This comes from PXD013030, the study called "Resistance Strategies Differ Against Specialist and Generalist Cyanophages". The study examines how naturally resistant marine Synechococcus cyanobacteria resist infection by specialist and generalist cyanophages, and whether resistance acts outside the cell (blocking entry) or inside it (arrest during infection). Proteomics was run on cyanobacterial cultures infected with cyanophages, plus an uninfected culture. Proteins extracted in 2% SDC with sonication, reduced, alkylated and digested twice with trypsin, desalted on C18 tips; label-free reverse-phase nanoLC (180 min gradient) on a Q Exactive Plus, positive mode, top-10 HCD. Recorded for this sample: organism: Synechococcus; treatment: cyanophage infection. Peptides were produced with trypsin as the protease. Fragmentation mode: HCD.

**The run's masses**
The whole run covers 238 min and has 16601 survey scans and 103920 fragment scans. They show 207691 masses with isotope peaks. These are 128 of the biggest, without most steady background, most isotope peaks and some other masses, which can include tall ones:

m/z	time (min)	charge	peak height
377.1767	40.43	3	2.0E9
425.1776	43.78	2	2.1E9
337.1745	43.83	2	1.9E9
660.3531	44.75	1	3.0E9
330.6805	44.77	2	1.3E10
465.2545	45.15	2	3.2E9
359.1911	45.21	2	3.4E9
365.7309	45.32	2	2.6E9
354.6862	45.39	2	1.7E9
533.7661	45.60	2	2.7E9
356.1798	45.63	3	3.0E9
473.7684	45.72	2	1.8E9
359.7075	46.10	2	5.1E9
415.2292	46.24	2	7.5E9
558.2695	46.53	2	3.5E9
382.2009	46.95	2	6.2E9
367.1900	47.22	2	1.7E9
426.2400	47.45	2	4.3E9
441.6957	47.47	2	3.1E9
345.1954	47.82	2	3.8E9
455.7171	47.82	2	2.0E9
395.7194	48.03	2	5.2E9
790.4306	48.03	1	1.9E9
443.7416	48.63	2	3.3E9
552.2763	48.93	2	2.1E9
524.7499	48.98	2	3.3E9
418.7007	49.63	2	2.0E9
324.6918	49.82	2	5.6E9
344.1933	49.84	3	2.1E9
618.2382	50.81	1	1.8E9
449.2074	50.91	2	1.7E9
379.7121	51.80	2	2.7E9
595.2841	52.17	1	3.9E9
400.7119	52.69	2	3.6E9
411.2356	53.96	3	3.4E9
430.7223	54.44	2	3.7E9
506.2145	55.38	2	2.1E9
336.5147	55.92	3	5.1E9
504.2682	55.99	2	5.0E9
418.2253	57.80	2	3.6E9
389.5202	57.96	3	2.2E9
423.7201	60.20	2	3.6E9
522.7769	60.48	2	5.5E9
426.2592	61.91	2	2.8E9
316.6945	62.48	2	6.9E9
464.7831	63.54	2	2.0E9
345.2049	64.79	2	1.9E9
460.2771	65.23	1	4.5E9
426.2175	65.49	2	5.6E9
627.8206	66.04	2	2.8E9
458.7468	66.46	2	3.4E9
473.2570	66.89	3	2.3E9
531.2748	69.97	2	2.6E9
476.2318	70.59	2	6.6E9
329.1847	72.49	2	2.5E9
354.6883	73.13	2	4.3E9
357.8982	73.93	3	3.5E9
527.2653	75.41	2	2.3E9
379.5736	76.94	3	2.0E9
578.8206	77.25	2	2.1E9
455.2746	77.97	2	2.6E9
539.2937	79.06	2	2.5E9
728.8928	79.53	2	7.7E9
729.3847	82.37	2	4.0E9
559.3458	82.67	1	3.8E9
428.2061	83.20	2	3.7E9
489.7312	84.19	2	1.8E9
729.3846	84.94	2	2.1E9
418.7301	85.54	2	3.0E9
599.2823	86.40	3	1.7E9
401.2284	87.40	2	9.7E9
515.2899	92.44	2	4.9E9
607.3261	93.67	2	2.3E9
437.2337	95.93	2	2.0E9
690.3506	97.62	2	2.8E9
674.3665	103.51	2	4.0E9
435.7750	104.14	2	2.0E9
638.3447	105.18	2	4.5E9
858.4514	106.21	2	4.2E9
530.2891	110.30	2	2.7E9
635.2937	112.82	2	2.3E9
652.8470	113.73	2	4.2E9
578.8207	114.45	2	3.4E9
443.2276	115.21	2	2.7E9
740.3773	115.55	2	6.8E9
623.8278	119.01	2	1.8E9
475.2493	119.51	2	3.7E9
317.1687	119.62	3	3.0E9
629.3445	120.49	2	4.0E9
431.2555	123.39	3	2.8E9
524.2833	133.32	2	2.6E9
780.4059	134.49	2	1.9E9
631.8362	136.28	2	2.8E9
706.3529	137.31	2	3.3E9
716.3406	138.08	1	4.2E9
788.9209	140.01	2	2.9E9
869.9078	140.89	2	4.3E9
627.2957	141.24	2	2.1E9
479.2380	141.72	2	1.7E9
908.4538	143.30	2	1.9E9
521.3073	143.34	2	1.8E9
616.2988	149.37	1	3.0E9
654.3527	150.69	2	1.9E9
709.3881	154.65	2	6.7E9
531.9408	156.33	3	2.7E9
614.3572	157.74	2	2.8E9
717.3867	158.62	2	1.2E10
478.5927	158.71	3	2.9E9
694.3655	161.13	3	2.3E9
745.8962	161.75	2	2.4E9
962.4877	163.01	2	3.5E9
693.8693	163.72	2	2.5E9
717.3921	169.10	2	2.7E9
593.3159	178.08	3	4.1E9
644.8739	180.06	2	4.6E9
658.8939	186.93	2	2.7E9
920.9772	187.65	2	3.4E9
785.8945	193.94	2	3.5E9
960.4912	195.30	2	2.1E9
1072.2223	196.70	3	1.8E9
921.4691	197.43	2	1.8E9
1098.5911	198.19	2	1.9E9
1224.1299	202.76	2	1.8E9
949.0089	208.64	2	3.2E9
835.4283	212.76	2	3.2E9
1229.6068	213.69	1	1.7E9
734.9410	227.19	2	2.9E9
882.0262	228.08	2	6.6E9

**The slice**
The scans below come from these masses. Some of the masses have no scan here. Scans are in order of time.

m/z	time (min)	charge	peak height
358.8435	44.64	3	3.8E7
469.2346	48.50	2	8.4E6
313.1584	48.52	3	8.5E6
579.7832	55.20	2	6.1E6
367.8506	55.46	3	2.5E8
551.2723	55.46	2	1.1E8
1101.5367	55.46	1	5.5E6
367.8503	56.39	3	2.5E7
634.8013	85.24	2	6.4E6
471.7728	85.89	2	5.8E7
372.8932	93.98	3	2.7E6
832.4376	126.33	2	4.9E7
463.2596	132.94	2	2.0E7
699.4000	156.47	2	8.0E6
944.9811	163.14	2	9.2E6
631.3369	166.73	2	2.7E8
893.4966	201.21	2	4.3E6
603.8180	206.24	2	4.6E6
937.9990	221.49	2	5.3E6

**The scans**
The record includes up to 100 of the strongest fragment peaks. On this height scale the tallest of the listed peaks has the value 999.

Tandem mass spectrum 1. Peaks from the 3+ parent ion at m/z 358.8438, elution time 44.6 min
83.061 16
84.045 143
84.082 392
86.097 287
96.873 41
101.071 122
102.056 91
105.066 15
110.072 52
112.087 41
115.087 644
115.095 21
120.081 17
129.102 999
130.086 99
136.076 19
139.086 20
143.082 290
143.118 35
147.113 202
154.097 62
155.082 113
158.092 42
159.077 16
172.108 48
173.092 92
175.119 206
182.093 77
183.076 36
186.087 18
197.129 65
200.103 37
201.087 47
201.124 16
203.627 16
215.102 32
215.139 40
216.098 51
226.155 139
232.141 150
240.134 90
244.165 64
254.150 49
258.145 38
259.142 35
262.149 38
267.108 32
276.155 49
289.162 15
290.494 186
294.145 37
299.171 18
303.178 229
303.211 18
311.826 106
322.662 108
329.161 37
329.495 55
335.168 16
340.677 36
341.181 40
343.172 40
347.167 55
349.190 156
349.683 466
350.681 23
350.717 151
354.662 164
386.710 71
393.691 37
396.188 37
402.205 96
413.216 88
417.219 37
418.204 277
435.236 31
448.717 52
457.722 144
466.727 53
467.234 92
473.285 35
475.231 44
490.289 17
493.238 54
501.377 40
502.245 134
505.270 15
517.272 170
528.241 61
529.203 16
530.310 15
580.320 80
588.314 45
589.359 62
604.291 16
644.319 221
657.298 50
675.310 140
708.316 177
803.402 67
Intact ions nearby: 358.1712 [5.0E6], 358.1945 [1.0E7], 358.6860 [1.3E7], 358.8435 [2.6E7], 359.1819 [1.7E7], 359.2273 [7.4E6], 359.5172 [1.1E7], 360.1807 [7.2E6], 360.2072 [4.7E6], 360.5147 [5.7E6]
Annotation:
129.102: y1-H2O
115.087: a2
84.082: imm K-NH3
143.082: b2
147.113: y1
457.722: y7-H2O++
84.045: imm E-H2O
675.310: y5
502.245: y8++
130.086: y1-NH3
402.205: y6++
102.056: imm E
413.216: y3
803.402: y6
528.241: y4
493.238: y8-H2O++
466.727: y7++
110.072: imm H
657.298: y5-H2O
276.155: y2
258.145: y2-H2O
393.691: y6-NH3++
396.188: y3-NH3
120.081: imm F
335.168: y8+++
529.203: internal FDHE
Proposed sequence: AAEKFDHEK
Posterior probability: 90%

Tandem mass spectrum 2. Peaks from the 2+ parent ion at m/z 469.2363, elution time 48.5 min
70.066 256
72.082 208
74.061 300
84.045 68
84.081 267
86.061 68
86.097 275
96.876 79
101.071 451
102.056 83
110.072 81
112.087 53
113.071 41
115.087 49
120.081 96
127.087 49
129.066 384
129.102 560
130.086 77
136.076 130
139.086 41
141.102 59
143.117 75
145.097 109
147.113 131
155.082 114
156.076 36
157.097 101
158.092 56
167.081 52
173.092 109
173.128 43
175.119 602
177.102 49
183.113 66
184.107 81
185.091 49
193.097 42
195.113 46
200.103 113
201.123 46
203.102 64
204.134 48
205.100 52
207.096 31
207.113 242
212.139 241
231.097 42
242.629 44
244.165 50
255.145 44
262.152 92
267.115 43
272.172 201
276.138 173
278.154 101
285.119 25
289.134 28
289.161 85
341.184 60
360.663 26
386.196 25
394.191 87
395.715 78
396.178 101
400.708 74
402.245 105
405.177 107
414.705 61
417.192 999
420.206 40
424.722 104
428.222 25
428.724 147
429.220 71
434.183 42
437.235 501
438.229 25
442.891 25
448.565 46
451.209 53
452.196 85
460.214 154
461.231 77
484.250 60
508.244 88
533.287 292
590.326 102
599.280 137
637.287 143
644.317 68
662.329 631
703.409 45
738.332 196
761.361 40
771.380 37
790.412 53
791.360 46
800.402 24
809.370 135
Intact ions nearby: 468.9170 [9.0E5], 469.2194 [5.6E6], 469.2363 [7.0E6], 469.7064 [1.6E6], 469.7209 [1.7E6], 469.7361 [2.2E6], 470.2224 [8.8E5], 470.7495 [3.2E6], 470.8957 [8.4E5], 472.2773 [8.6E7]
Annotation:
662.329: y5
175.119: y1
437.235: precursor-CH4SO++
533.287: y4
86.097: imm L/I
84.081: imm K-NH3
212.139: b2-CH4SO
276.138: b2
405.177: b3
402.245: y3
289.161: y2
102.056: imm E
395.715: y6++
84.045: imm E-H2O
644.317: y5-H2O
341.184: b3-CH4SO
158.092: y1-NH3
790.412: y6
112.087: imm R-NH3
Proposed sequence: M[+15.9949]KEMLNR
Posterior probability: 99%

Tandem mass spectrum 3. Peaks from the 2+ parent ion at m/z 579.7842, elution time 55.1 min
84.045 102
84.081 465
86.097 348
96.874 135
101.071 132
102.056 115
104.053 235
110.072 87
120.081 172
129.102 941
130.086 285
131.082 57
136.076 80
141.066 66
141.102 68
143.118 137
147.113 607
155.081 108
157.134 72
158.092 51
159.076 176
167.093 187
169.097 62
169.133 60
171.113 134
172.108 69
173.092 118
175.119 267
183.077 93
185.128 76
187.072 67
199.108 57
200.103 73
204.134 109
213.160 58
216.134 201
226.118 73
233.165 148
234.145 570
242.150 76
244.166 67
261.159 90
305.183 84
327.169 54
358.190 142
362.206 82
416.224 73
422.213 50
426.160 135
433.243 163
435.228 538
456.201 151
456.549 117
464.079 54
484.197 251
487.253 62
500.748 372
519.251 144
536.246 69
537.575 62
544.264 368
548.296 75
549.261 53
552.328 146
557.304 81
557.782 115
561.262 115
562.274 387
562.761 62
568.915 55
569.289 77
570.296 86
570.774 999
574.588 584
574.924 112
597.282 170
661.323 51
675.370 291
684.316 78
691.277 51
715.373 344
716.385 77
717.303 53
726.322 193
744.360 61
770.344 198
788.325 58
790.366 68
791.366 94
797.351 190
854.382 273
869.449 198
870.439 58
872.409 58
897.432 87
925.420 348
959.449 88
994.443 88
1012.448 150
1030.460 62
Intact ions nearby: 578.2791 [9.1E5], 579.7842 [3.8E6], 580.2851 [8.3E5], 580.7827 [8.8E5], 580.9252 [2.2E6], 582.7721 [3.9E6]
Annotation:
570.774: precursor-H2O++
129.102: y1-H2O
147.113: y1
234.145: y2
435.228: y8++
84.081: imm K-NH3
500.748: y9++
544.264: y10++
86.097: imm L/I
925.420: b9
675.370: y7
130.086: y1-NH3
854.382: b8
484.197: b4
104.053: imm M
216.134: y2-H2O
869.449: y8
726.322: b6
159.076: b2
597.282: b5
433.243: y5
456.201: a4
1012.448: b10
102.056: imm E
84.045: imm E-H2O
994.443: b10-H2O
110.072: imm H
305.183: y3
362.206: y4
569.289: a5
200.103: internal AGA
141.066: b2-H2O
131.082: a2
Proposed sequence: ASMH[+57.0215]LEAGASK
Posterior probability: 75%

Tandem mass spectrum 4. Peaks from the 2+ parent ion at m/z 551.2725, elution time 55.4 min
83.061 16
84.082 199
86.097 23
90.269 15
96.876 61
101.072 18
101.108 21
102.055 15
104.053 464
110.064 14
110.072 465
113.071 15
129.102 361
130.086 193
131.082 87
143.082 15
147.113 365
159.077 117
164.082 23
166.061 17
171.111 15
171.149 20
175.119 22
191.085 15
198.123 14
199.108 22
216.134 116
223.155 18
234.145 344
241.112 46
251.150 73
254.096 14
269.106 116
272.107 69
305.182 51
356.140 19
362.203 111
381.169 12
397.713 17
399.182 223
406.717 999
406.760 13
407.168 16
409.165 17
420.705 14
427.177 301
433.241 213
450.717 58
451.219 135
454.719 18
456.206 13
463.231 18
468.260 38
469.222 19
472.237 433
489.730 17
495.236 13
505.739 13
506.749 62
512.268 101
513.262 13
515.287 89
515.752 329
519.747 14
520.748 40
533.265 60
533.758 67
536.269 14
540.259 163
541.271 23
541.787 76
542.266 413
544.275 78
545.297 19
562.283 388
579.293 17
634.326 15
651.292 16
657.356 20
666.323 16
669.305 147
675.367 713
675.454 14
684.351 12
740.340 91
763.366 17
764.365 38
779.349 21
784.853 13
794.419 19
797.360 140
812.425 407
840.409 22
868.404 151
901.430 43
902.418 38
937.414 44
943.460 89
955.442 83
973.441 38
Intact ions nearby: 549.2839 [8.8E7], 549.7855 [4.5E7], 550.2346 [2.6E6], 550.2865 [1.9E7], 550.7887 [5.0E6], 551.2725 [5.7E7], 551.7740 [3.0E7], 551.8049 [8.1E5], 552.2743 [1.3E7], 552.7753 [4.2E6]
Annotation:
406.717: y8++
675.367: y7
110.072: imm H
104.053: imm M
472.237: y9++
542.266: precursor-H2O++
812.425: y8
562.283: y6
147.113: y1
129.102: y1-H2O
234.145: y2
515.752: y10++
427.177: b4
399.182: b8++
433.241: y5
84.082: imm K-NH3
130.086: y1-NH3
540.259: b5
868.404: b9
669.305: b6
797.360: b8
159.077: b2
269.106: internal MH
216.134: y2-H2O
362.203: y4
512.268: a5
740.340: b7
943.460: y9
131.082: a2
544.275: y6-H2O
251.150: internal HL
272.107: b3-H2O
506.749: y10-H2O++
305.182: y3
241.112: internal MH-CO
937.414: b10-H2O
86.097: imm L/I
840.409: a9
779.349: b8-H2O
101.108: imm K
657.356: y7-H2O
469.222: internal SMHL
794.419: y8-H2O
356.140: internal SMH
223.155: internal HL-CO
463.231: y9-H2O++
409.165: b4-H2O
397.713: y8-H2O++
651.292: b6-H2O
102.055: imm E
Proposed sequence: ASMHLEAGASK
Posterior probability: 99%

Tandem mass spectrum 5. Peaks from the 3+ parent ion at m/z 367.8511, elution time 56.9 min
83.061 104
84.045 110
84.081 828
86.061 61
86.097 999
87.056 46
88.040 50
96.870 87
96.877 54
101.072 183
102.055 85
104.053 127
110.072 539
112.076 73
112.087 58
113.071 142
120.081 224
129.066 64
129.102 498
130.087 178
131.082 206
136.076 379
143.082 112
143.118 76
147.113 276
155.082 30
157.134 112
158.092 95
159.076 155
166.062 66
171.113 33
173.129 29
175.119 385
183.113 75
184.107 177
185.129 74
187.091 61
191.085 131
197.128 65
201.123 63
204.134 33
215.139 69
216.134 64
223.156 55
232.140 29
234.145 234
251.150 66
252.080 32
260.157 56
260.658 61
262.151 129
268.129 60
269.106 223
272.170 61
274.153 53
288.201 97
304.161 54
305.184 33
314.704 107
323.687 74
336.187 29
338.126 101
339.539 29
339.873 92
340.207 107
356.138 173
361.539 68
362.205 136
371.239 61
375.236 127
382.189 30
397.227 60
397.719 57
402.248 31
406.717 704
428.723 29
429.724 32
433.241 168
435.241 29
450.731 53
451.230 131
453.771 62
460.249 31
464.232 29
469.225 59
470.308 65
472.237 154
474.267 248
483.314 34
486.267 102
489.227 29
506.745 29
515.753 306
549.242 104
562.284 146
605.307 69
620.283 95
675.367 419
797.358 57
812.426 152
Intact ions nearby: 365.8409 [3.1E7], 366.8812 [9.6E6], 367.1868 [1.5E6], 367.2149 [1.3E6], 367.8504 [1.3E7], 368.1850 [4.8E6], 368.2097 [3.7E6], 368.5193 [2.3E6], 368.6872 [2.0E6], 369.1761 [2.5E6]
Same neutral mass as scan 4, in a different charge state. Shared peaks include that scan's y4, y5, y6, y7, y8, y8++, y9++ and y10++.
Annotation:
86.097: imm L/I
84.081: imm K-NH3
406.717: y8++
110.072: imm H
129.102: y1-H2O
675.367: y7
515.753: y10++
147.113: y1
234.145: y2
131.082: a2
130.087: y1-NH3
356.138: internal SMH
433.241: y5
159.076: b2
472.237: y9++
812.426: y8
562.284: y6
362.205: y4
451.230: internal HLEA
104.053: imm M
84.045: imm E-H2O
338.126: internal SMH-H2O
102.055: imm E
216.134: y2-H2O
469.225: internal SMHL
797.358: b8
305.184: y3
382.189: internal MHL
506.745: y10-H2O++
Proposed sequence: ASMHLEAGASK
Posterior probability: 99%

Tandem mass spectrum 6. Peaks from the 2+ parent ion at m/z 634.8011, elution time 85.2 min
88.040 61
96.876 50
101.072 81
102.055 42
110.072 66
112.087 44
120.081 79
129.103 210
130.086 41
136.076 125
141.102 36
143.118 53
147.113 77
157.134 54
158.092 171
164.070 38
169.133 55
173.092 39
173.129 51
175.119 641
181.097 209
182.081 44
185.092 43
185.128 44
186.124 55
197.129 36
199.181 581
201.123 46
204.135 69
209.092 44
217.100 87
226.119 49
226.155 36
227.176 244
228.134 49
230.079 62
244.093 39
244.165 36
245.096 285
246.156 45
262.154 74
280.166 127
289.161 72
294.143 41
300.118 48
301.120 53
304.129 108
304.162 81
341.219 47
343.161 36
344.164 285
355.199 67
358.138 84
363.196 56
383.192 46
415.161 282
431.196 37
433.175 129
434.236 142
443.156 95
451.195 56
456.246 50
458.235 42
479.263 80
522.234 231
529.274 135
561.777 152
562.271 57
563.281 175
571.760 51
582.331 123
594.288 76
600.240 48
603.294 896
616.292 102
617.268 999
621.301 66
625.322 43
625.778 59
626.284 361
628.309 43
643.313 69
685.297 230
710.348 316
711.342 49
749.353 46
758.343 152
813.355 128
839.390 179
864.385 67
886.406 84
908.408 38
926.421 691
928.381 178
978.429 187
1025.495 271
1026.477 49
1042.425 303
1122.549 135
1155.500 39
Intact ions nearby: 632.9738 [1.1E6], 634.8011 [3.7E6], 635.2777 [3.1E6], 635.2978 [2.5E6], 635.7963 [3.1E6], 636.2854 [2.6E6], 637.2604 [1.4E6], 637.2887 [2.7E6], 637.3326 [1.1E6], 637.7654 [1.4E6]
Annotation:
175.119: y1
199.181: a2
626.284: precursor-NH3++
1042.425: y8
227.176: b2
522.234: y4
685.297: y5
978.429: y8-CH4SO
928.381: y7
158.092: y1-NH3
813.355: y6
136.076: imm Y
358.138: internal NDQ
101.072: imm Q
304.162: y2
864.385: y7-CH4SO
621.301: y5-CH4SO
88.040: imm D
451.195: y3
456.246: b4
341.219: b3
749.353: y6-CH4SO
112.087: imm R-NH3
458.235: y4-CH4SO
102.055: imm E
1155.500: y9
343.161: internal LND
Proposed sequence: LLNDQYAM[+15.9949]ER
Posterior probability: 99%
Apparently also in the isolation window: M[+15.9949]PVSEFEATSR [z=2] - b2 245.096, b3 344.164, y3 363.196, b4 431.196, y4 434.236, y5 563.281, y6 710.348, y7 839.390, y8 926.421, y9 1025.495, y10 1122.549

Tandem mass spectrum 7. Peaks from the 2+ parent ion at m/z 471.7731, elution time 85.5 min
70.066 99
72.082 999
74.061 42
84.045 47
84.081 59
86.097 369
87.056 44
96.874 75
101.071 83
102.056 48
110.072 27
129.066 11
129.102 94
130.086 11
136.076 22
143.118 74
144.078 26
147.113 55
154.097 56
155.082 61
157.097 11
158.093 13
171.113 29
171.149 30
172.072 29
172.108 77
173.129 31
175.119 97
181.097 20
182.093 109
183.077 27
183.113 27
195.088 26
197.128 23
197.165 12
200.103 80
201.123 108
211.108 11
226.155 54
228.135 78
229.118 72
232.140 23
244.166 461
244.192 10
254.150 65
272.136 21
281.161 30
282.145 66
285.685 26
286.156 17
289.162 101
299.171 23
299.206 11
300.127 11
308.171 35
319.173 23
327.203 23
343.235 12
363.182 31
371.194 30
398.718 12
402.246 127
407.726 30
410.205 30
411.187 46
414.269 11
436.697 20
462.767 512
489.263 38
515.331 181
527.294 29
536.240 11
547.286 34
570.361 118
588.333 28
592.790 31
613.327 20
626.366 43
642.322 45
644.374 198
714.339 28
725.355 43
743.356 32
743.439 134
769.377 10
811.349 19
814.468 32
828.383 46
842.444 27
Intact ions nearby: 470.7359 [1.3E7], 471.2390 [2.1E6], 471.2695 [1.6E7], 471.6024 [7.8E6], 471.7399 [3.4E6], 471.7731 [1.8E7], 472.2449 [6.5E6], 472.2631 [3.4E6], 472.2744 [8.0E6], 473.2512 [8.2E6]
Annotation:
72.082: imm V
462.767: precursor-H2O++
86.097: imm L/I
644.374: y5
743.439: y6
182.093: b2-H2O
201.123: internal LD-CO
175.119: y1
101.071: a1
200.103: b2
172.108: a2
143.118: internal AV-CO
229.118: internal LD
282.145: b3-NH3
84.045: imm Q-NH3
626.366: y5-H2O
281.161: b3-H2O
171.113: internal AV
183.077: b2-NH3
299.171: b3
158.093: y1-NH3
Proposed sequence: QAVLDQLR
Posterior probability: 85%

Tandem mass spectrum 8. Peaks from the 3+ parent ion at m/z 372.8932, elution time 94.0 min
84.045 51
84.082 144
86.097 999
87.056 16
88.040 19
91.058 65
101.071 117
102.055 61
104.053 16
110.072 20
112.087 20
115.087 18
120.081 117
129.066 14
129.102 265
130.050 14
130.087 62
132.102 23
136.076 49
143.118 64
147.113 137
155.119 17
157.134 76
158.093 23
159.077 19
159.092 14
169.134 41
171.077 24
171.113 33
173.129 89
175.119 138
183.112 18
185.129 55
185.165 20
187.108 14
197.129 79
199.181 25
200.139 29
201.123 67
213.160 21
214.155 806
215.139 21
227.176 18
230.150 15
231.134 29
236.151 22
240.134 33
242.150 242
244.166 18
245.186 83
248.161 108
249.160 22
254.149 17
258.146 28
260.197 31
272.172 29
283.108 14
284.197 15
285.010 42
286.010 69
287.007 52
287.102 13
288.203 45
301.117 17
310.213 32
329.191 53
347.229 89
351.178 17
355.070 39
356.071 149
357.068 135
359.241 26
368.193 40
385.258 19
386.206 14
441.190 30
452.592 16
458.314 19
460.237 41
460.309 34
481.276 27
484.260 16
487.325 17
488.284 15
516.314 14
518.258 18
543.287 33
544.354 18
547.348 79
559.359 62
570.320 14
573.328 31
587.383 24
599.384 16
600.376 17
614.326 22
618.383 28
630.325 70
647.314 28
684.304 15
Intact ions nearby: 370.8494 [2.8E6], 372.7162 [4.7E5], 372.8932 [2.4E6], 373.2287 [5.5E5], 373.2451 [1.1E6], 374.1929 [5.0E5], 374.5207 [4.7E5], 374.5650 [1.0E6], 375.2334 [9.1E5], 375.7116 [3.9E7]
Annotation:
86.097: imm L/I
129.102: y1-H2O
242.150: internal GAL
84.082: imm K-NH3
147.113: y1
248.161: y2
347.229: y3
547.348: y5
130.087: y1-NH3
102.055: a1
84.045: imm E-H2O
368.193: b4-H2O
460.309: y4
240.134: b2-H2O
231.134: y2-NH3
258.146: b2
618.383: y6
481.276: b5-H2O
600.376: y6-H2O
230.150: a2
570.320: b6
386.206: b4
Proposed sequence: EKGALASLVTK
Posterior probability: 99%

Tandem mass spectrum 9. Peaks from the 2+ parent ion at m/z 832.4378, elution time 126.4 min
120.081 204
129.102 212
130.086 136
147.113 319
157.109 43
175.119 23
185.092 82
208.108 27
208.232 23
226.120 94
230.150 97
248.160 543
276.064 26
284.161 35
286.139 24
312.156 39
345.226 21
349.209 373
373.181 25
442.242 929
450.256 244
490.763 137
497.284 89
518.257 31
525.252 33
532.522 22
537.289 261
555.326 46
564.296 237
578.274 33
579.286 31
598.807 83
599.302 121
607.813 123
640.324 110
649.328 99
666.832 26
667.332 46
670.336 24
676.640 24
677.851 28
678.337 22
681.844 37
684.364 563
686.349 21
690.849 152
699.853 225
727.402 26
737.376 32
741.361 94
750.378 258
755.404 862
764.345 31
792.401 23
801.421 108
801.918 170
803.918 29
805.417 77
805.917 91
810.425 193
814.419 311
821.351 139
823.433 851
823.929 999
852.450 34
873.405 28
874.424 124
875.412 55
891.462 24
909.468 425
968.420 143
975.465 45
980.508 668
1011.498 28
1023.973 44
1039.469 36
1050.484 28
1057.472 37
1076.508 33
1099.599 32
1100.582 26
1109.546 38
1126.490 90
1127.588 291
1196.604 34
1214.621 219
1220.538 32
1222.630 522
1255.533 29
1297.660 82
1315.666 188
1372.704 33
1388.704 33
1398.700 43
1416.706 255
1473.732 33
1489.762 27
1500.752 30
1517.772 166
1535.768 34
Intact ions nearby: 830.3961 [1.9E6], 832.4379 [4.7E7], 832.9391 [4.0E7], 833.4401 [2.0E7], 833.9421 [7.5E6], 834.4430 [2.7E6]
Annotation: -
Proposed sequence: unassigned

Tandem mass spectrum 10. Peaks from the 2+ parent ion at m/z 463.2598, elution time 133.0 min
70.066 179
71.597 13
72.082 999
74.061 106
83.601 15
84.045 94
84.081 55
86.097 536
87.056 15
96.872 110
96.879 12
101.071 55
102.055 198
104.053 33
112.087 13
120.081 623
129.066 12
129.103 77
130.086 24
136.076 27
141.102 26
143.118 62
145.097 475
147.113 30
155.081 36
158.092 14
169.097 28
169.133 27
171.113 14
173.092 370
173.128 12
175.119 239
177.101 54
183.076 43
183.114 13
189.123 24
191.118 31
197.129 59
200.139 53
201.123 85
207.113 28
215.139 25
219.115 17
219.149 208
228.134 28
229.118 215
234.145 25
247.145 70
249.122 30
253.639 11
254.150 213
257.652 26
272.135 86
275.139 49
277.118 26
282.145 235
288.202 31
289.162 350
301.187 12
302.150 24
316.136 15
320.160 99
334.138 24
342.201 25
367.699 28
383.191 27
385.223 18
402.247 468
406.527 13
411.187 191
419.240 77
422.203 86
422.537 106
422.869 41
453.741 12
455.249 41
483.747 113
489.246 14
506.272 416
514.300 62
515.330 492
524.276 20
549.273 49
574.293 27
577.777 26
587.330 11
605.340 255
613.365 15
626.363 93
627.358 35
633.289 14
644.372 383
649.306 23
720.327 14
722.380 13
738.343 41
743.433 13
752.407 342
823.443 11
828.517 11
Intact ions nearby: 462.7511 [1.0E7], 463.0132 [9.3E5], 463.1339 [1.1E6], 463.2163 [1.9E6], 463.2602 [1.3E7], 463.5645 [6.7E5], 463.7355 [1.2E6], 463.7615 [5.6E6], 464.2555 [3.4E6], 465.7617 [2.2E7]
Compared with scan 7, the neutral mass is about 17.03 Da lighter. Shared peaks include scan 7's y1, y5 and y6. Moved by the same mass: that scan's b2 to 183.076, b3 to 282.145.
Annotation:
72.082: imm V
86.097: imm L/I
644.372: y5
175.119: y1
282.145: b3
254.150: a3
84.045: a1
626.363: y5-H2O
101.071: imm Q
183.076: b2
155.081: a2
288.202: y2
158.092: y1-NH3
112.087: imm R-NH3
743.433: y6
Proposed sequence: [-17.0265]-QAVLDQLR
Posterior probability: 80%

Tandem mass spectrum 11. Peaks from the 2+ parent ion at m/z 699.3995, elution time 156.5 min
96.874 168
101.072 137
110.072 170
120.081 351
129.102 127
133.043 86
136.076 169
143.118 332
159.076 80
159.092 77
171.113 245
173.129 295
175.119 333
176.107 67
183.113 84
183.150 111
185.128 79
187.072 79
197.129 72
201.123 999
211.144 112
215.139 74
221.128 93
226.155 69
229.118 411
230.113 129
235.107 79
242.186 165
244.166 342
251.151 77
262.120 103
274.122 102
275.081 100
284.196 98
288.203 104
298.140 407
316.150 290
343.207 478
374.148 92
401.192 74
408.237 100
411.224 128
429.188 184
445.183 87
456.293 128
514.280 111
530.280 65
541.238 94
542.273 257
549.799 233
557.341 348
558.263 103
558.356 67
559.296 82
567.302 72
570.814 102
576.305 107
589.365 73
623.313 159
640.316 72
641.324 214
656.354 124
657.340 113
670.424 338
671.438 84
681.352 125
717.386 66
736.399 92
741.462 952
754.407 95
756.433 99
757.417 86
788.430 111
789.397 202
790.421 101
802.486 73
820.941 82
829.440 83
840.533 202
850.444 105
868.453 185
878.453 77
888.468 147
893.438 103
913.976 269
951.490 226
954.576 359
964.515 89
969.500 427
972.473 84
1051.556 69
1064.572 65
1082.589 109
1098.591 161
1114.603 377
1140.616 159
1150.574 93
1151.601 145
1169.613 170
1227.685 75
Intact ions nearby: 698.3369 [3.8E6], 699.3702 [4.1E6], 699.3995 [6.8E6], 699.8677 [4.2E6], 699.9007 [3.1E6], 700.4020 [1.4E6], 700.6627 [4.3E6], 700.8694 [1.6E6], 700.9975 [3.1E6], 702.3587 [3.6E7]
Annotation:
741.462: y7
343.207: y3
1114.603: y10
954.576: y9
557.341: y5
670.424: y6
175.119: y1
143.118: a2
171.113: b2
840.533: y8
456.293: y4
657.340: b6
284.196: b3
541.238: b5-NH3
374.148: internal C[+57.0215]NV
133.043: imm C(cam)
1227.685: y11
640.316: b6-NH3
Proposed sequence: VAIC[+57.0215]NVALTIPAR
Posterior probability: 99%

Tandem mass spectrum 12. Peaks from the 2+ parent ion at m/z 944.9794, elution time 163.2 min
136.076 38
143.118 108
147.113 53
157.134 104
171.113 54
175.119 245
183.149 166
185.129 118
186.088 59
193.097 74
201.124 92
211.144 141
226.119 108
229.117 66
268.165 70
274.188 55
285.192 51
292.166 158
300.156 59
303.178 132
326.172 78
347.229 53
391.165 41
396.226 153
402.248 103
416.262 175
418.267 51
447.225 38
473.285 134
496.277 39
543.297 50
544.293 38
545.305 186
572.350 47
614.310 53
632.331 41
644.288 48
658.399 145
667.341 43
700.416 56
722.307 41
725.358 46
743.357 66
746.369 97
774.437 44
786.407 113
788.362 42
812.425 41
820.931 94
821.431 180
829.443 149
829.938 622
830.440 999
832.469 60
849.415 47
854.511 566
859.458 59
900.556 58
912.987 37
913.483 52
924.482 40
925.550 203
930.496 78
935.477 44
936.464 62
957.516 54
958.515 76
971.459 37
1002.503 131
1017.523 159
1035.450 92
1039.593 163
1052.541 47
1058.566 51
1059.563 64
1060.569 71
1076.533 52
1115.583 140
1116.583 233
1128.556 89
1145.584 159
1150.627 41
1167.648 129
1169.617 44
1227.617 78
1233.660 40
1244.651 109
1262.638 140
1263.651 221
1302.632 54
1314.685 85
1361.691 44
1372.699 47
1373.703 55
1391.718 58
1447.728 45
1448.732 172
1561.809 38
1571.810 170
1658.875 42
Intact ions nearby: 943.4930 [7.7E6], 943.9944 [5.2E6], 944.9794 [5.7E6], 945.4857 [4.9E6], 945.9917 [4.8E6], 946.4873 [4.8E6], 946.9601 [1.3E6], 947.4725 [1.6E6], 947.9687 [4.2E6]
Annotation:
854.511: y7
175.119: y1
925.550: y8
545.305: y4
416.262: y3
1039.593: y9
303.178: y2
1167.648: y10
185.129: b2
157.134: a2
1035.450: b9
1314.685: y11
268.165: internal APV
936.464: precursor-NH3++
913.483: precursor-CH4SO++ iso1
1150.627: y10-NH3
447.225: b4
912.987: precursor-CH4SO++
971.459: b9-CH4SO
Proposed sequence: ALFDQM[+15.9949]QNAPVLEIQR
Posterior probability: 90%
Apparently also in the isolation window: DIPLGQFGTQEQVAGAVR [z=2] - b2 229.117, y2 274.188, b3 326.172, y4 402.248, y5 473.285, b5 496.277, y6 572.350, y7 700.416, y9 957.516, y10 1058.566, y11 1115.583, y14 1447.728

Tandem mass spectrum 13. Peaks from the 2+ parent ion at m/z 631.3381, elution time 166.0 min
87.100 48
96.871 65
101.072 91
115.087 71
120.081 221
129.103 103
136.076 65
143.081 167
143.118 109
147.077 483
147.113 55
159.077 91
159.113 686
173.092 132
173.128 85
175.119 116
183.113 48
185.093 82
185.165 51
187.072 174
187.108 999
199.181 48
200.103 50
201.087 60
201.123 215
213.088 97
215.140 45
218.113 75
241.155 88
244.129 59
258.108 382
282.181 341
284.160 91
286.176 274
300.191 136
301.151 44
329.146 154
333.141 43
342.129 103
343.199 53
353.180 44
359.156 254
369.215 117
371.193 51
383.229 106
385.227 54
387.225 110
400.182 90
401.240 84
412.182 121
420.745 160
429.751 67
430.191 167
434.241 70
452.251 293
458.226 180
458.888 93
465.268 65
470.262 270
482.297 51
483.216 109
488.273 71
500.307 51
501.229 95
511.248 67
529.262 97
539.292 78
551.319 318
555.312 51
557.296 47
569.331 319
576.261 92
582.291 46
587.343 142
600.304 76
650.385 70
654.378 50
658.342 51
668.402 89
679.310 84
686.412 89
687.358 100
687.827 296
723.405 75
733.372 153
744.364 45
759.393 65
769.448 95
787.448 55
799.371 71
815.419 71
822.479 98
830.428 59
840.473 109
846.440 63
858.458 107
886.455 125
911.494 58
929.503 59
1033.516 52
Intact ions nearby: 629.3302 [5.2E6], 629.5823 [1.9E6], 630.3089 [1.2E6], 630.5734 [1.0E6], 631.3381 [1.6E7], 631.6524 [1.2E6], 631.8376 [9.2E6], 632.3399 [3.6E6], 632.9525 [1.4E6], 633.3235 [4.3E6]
Annotation:
569.331: b6-H2O
286.176: b3
587.343: b6
369.215: b4-H2O
175.119: y1
387.225: b4
830.428: b8
482.297: b5-H2O
500.307: b5
744.364: y6-H2O
Proposed sequence: IATTLSENEKR
Posterior probability: 35%

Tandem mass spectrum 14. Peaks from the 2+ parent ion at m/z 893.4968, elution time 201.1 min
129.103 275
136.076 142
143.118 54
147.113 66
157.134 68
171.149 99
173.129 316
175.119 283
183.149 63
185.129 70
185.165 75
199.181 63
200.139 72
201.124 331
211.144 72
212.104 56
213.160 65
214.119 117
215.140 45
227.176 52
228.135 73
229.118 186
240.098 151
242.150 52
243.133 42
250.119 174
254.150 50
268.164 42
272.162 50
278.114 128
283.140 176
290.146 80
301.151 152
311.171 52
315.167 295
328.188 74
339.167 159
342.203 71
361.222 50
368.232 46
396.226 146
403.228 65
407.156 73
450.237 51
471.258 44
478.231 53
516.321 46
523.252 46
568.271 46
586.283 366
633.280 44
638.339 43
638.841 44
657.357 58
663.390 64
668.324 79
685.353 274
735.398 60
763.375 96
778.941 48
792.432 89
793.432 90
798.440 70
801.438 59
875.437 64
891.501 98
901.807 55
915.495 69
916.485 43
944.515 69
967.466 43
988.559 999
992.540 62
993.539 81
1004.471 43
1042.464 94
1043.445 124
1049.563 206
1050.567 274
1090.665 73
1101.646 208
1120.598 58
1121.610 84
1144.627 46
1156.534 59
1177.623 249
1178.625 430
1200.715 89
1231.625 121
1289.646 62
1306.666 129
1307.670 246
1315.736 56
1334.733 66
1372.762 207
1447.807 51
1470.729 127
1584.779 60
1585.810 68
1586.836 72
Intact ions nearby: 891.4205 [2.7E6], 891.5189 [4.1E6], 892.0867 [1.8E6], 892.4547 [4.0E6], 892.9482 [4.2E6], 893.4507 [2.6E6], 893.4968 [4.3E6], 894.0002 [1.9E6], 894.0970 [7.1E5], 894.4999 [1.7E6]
Annotation:
988.559: y9
586.283: b6
315.167: internal GSIG
175.119: y1
129.103: a1
685.353: b7
1101.646: y10
1372.762: y13
283.140: b3-H2O
301.151: b3
396.226: b4-H2O
214.119: b2
891.501: y8
1200.715: y11
328.188: internal DVI
798.440: b8
657.357: a7
1315.736: y12
254.150: internal PGV
568.271: b6-H2O
471.258: b5
268.164: internal IPG
Proposed sequence: [+57.0215]-VGSIGDVIPGVQTFALR
Posterior probability: 65%

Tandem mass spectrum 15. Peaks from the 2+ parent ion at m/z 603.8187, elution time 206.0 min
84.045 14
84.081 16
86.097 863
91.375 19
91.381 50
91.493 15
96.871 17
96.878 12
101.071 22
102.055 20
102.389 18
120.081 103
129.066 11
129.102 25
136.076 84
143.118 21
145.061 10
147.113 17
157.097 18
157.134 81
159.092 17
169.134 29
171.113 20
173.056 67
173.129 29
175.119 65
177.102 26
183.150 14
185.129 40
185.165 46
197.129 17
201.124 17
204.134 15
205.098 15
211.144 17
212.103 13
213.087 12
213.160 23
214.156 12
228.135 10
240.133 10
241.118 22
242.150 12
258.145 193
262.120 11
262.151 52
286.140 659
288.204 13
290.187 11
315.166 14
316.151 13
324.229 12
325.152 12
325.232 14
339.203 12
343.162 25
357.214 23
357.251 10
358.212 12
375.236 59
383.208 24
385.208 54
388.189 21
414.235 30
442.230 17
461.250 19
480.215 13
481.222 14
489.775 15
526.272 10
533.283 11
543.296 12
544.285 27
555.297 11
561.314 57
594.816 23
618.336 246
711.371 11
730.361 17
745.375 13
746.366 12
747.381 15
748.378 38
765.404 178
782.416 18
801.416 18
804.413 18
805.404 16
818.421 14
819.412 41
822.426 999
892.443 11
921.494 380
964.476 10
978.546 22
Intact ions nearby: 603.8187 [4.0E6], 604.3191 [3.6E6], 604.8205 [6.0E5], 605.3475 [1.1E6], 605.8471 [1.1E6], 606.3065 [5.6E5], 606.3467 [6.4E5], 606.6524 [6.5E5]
Annotation:
822.426: y7
86.097: imm L/I
286.140: b3
921.494: y8
618.336: y5
258.145: a3
765.404: y6
120.081: imm F
173.056: b2
175.119: y1
375.236: y3
561.314: y4
385.208: b4
262.151: y2
185.165: internal LV-CO
748.378: y6-NH3
414.235: a5
173.129: internal LS-CO
544.285: y4-NH3
177.102: internal GF-CO
129.102: internal VG-CO
383.208: y6++
213.160: internal LV
357.214: a4
594.816: precursor-H2O++
143.118: internal GL-CO
171.113: internal GL
461.250: y8++
157.097: internal VG
804.413: y7-H2O
159.092: imm W
201.124: internal LS
442.230: b5
805.404: y7-NH3
205.098: internal GF
358.212: y3-NH3
262.120: internal GFG
145.061: a2
Proposed sequence: DGLVGFGWLSR
Posterior probability: 99%

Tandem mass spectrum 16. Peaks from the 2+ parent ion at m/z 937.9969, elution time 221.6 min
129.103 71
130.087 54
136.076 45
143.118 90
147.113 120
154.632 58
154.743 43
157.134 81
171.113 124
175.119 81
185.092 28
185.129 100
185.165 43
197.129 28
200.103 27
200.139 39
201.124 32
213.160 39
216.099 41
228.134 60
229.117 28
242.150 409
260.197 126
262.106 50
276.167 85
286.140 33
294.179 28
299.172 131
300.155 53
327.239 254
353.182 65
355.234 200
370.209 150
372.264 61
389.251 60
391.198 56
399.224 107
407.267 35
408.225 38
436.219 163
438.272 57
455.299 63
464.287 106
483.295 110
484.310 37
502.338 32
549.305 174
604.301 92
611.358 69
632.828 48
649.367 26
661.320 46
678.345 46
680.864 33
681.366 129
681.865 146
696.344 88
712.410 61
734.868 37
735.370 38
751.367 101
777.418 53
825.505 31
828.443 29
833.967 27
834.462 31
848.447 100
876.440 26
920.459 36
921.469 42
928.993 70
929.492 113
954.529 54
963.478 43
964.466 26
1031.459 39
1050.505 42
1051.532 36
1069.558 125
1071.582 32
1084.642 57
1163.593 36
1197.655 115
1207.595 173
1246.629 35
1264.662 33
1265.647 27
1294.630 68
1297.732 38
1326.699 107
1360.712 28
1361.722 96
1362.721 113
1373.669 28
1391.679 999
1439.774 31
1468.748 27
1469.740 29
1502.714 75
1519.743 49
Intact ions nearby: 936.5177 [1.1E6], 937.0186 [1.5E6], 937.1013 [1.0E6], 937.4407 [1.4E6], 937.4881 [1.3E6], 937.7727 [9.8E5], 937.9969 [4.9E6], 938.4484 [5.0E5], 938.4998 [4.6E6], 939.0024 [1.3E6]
Annotation:
1391.679: y11
242.150: b3
327.239: a4
355.234: b4
1207.595: y9
299.172: internal GLQ
483.295: b5
751.367: y12-H2O++
185.129: b2
848.447: y6
604.301: y9++
696.344: y11++
276.167: y2
157.134: a2
175.119: y1
1502.714: y12-NH3
1294.630: y10
455.299: a5
389.251: y3
1519.743: y12
963.478: y7
502.338: y4
1373.669: y11-H2O
649.367: b7-H2O
Proposed sequence: ALGLQPSPFDC[+57.0215]WLITR isolated at M+1
Posterior probability: 90%

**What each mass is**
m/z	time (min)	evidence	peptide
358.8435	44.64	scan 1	AAEKFDHEK
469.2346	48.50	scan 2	M[+15.9949]KEMLNR
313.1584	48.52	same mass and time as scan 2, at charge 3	M[+15.9949]KEMLNR
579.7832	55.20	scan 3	ASMH[+57.0215]LEAGASK (uncertain)
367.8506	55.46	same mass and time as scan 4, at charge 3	ASMHLEAGASK
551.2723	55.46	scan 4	ASMHLEAGASK
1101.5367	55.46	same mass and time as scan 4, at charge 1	ASMHLEAGASK
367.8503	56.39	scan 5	ASMHLEAGASK
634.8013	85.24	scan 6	LLNDQYAM[+15.9949]ER
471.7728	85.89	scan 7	QAVLDQLR
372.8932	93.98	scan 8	EKGALASLVTK
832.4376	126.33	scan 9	unknown
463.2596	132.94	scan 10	[-17.0265]-QAVLDQLR (uncertain)
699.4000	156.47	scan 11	VAIC[+57.0215]NVALTIPAR
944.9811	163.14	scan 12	ALFDQM[+15.9949]QNAPVLEIQR
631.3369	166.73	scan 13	IATTLSENEKR (only a guess)
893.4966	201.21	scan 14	[+57.0215]-VGSIGDVIPGVQTFALR (uncertain)
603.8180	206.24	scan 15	DGLVGFGWLSR
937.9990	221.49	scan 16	ALGLQPSPFDC[+57.0215]WLITR isolated at M+1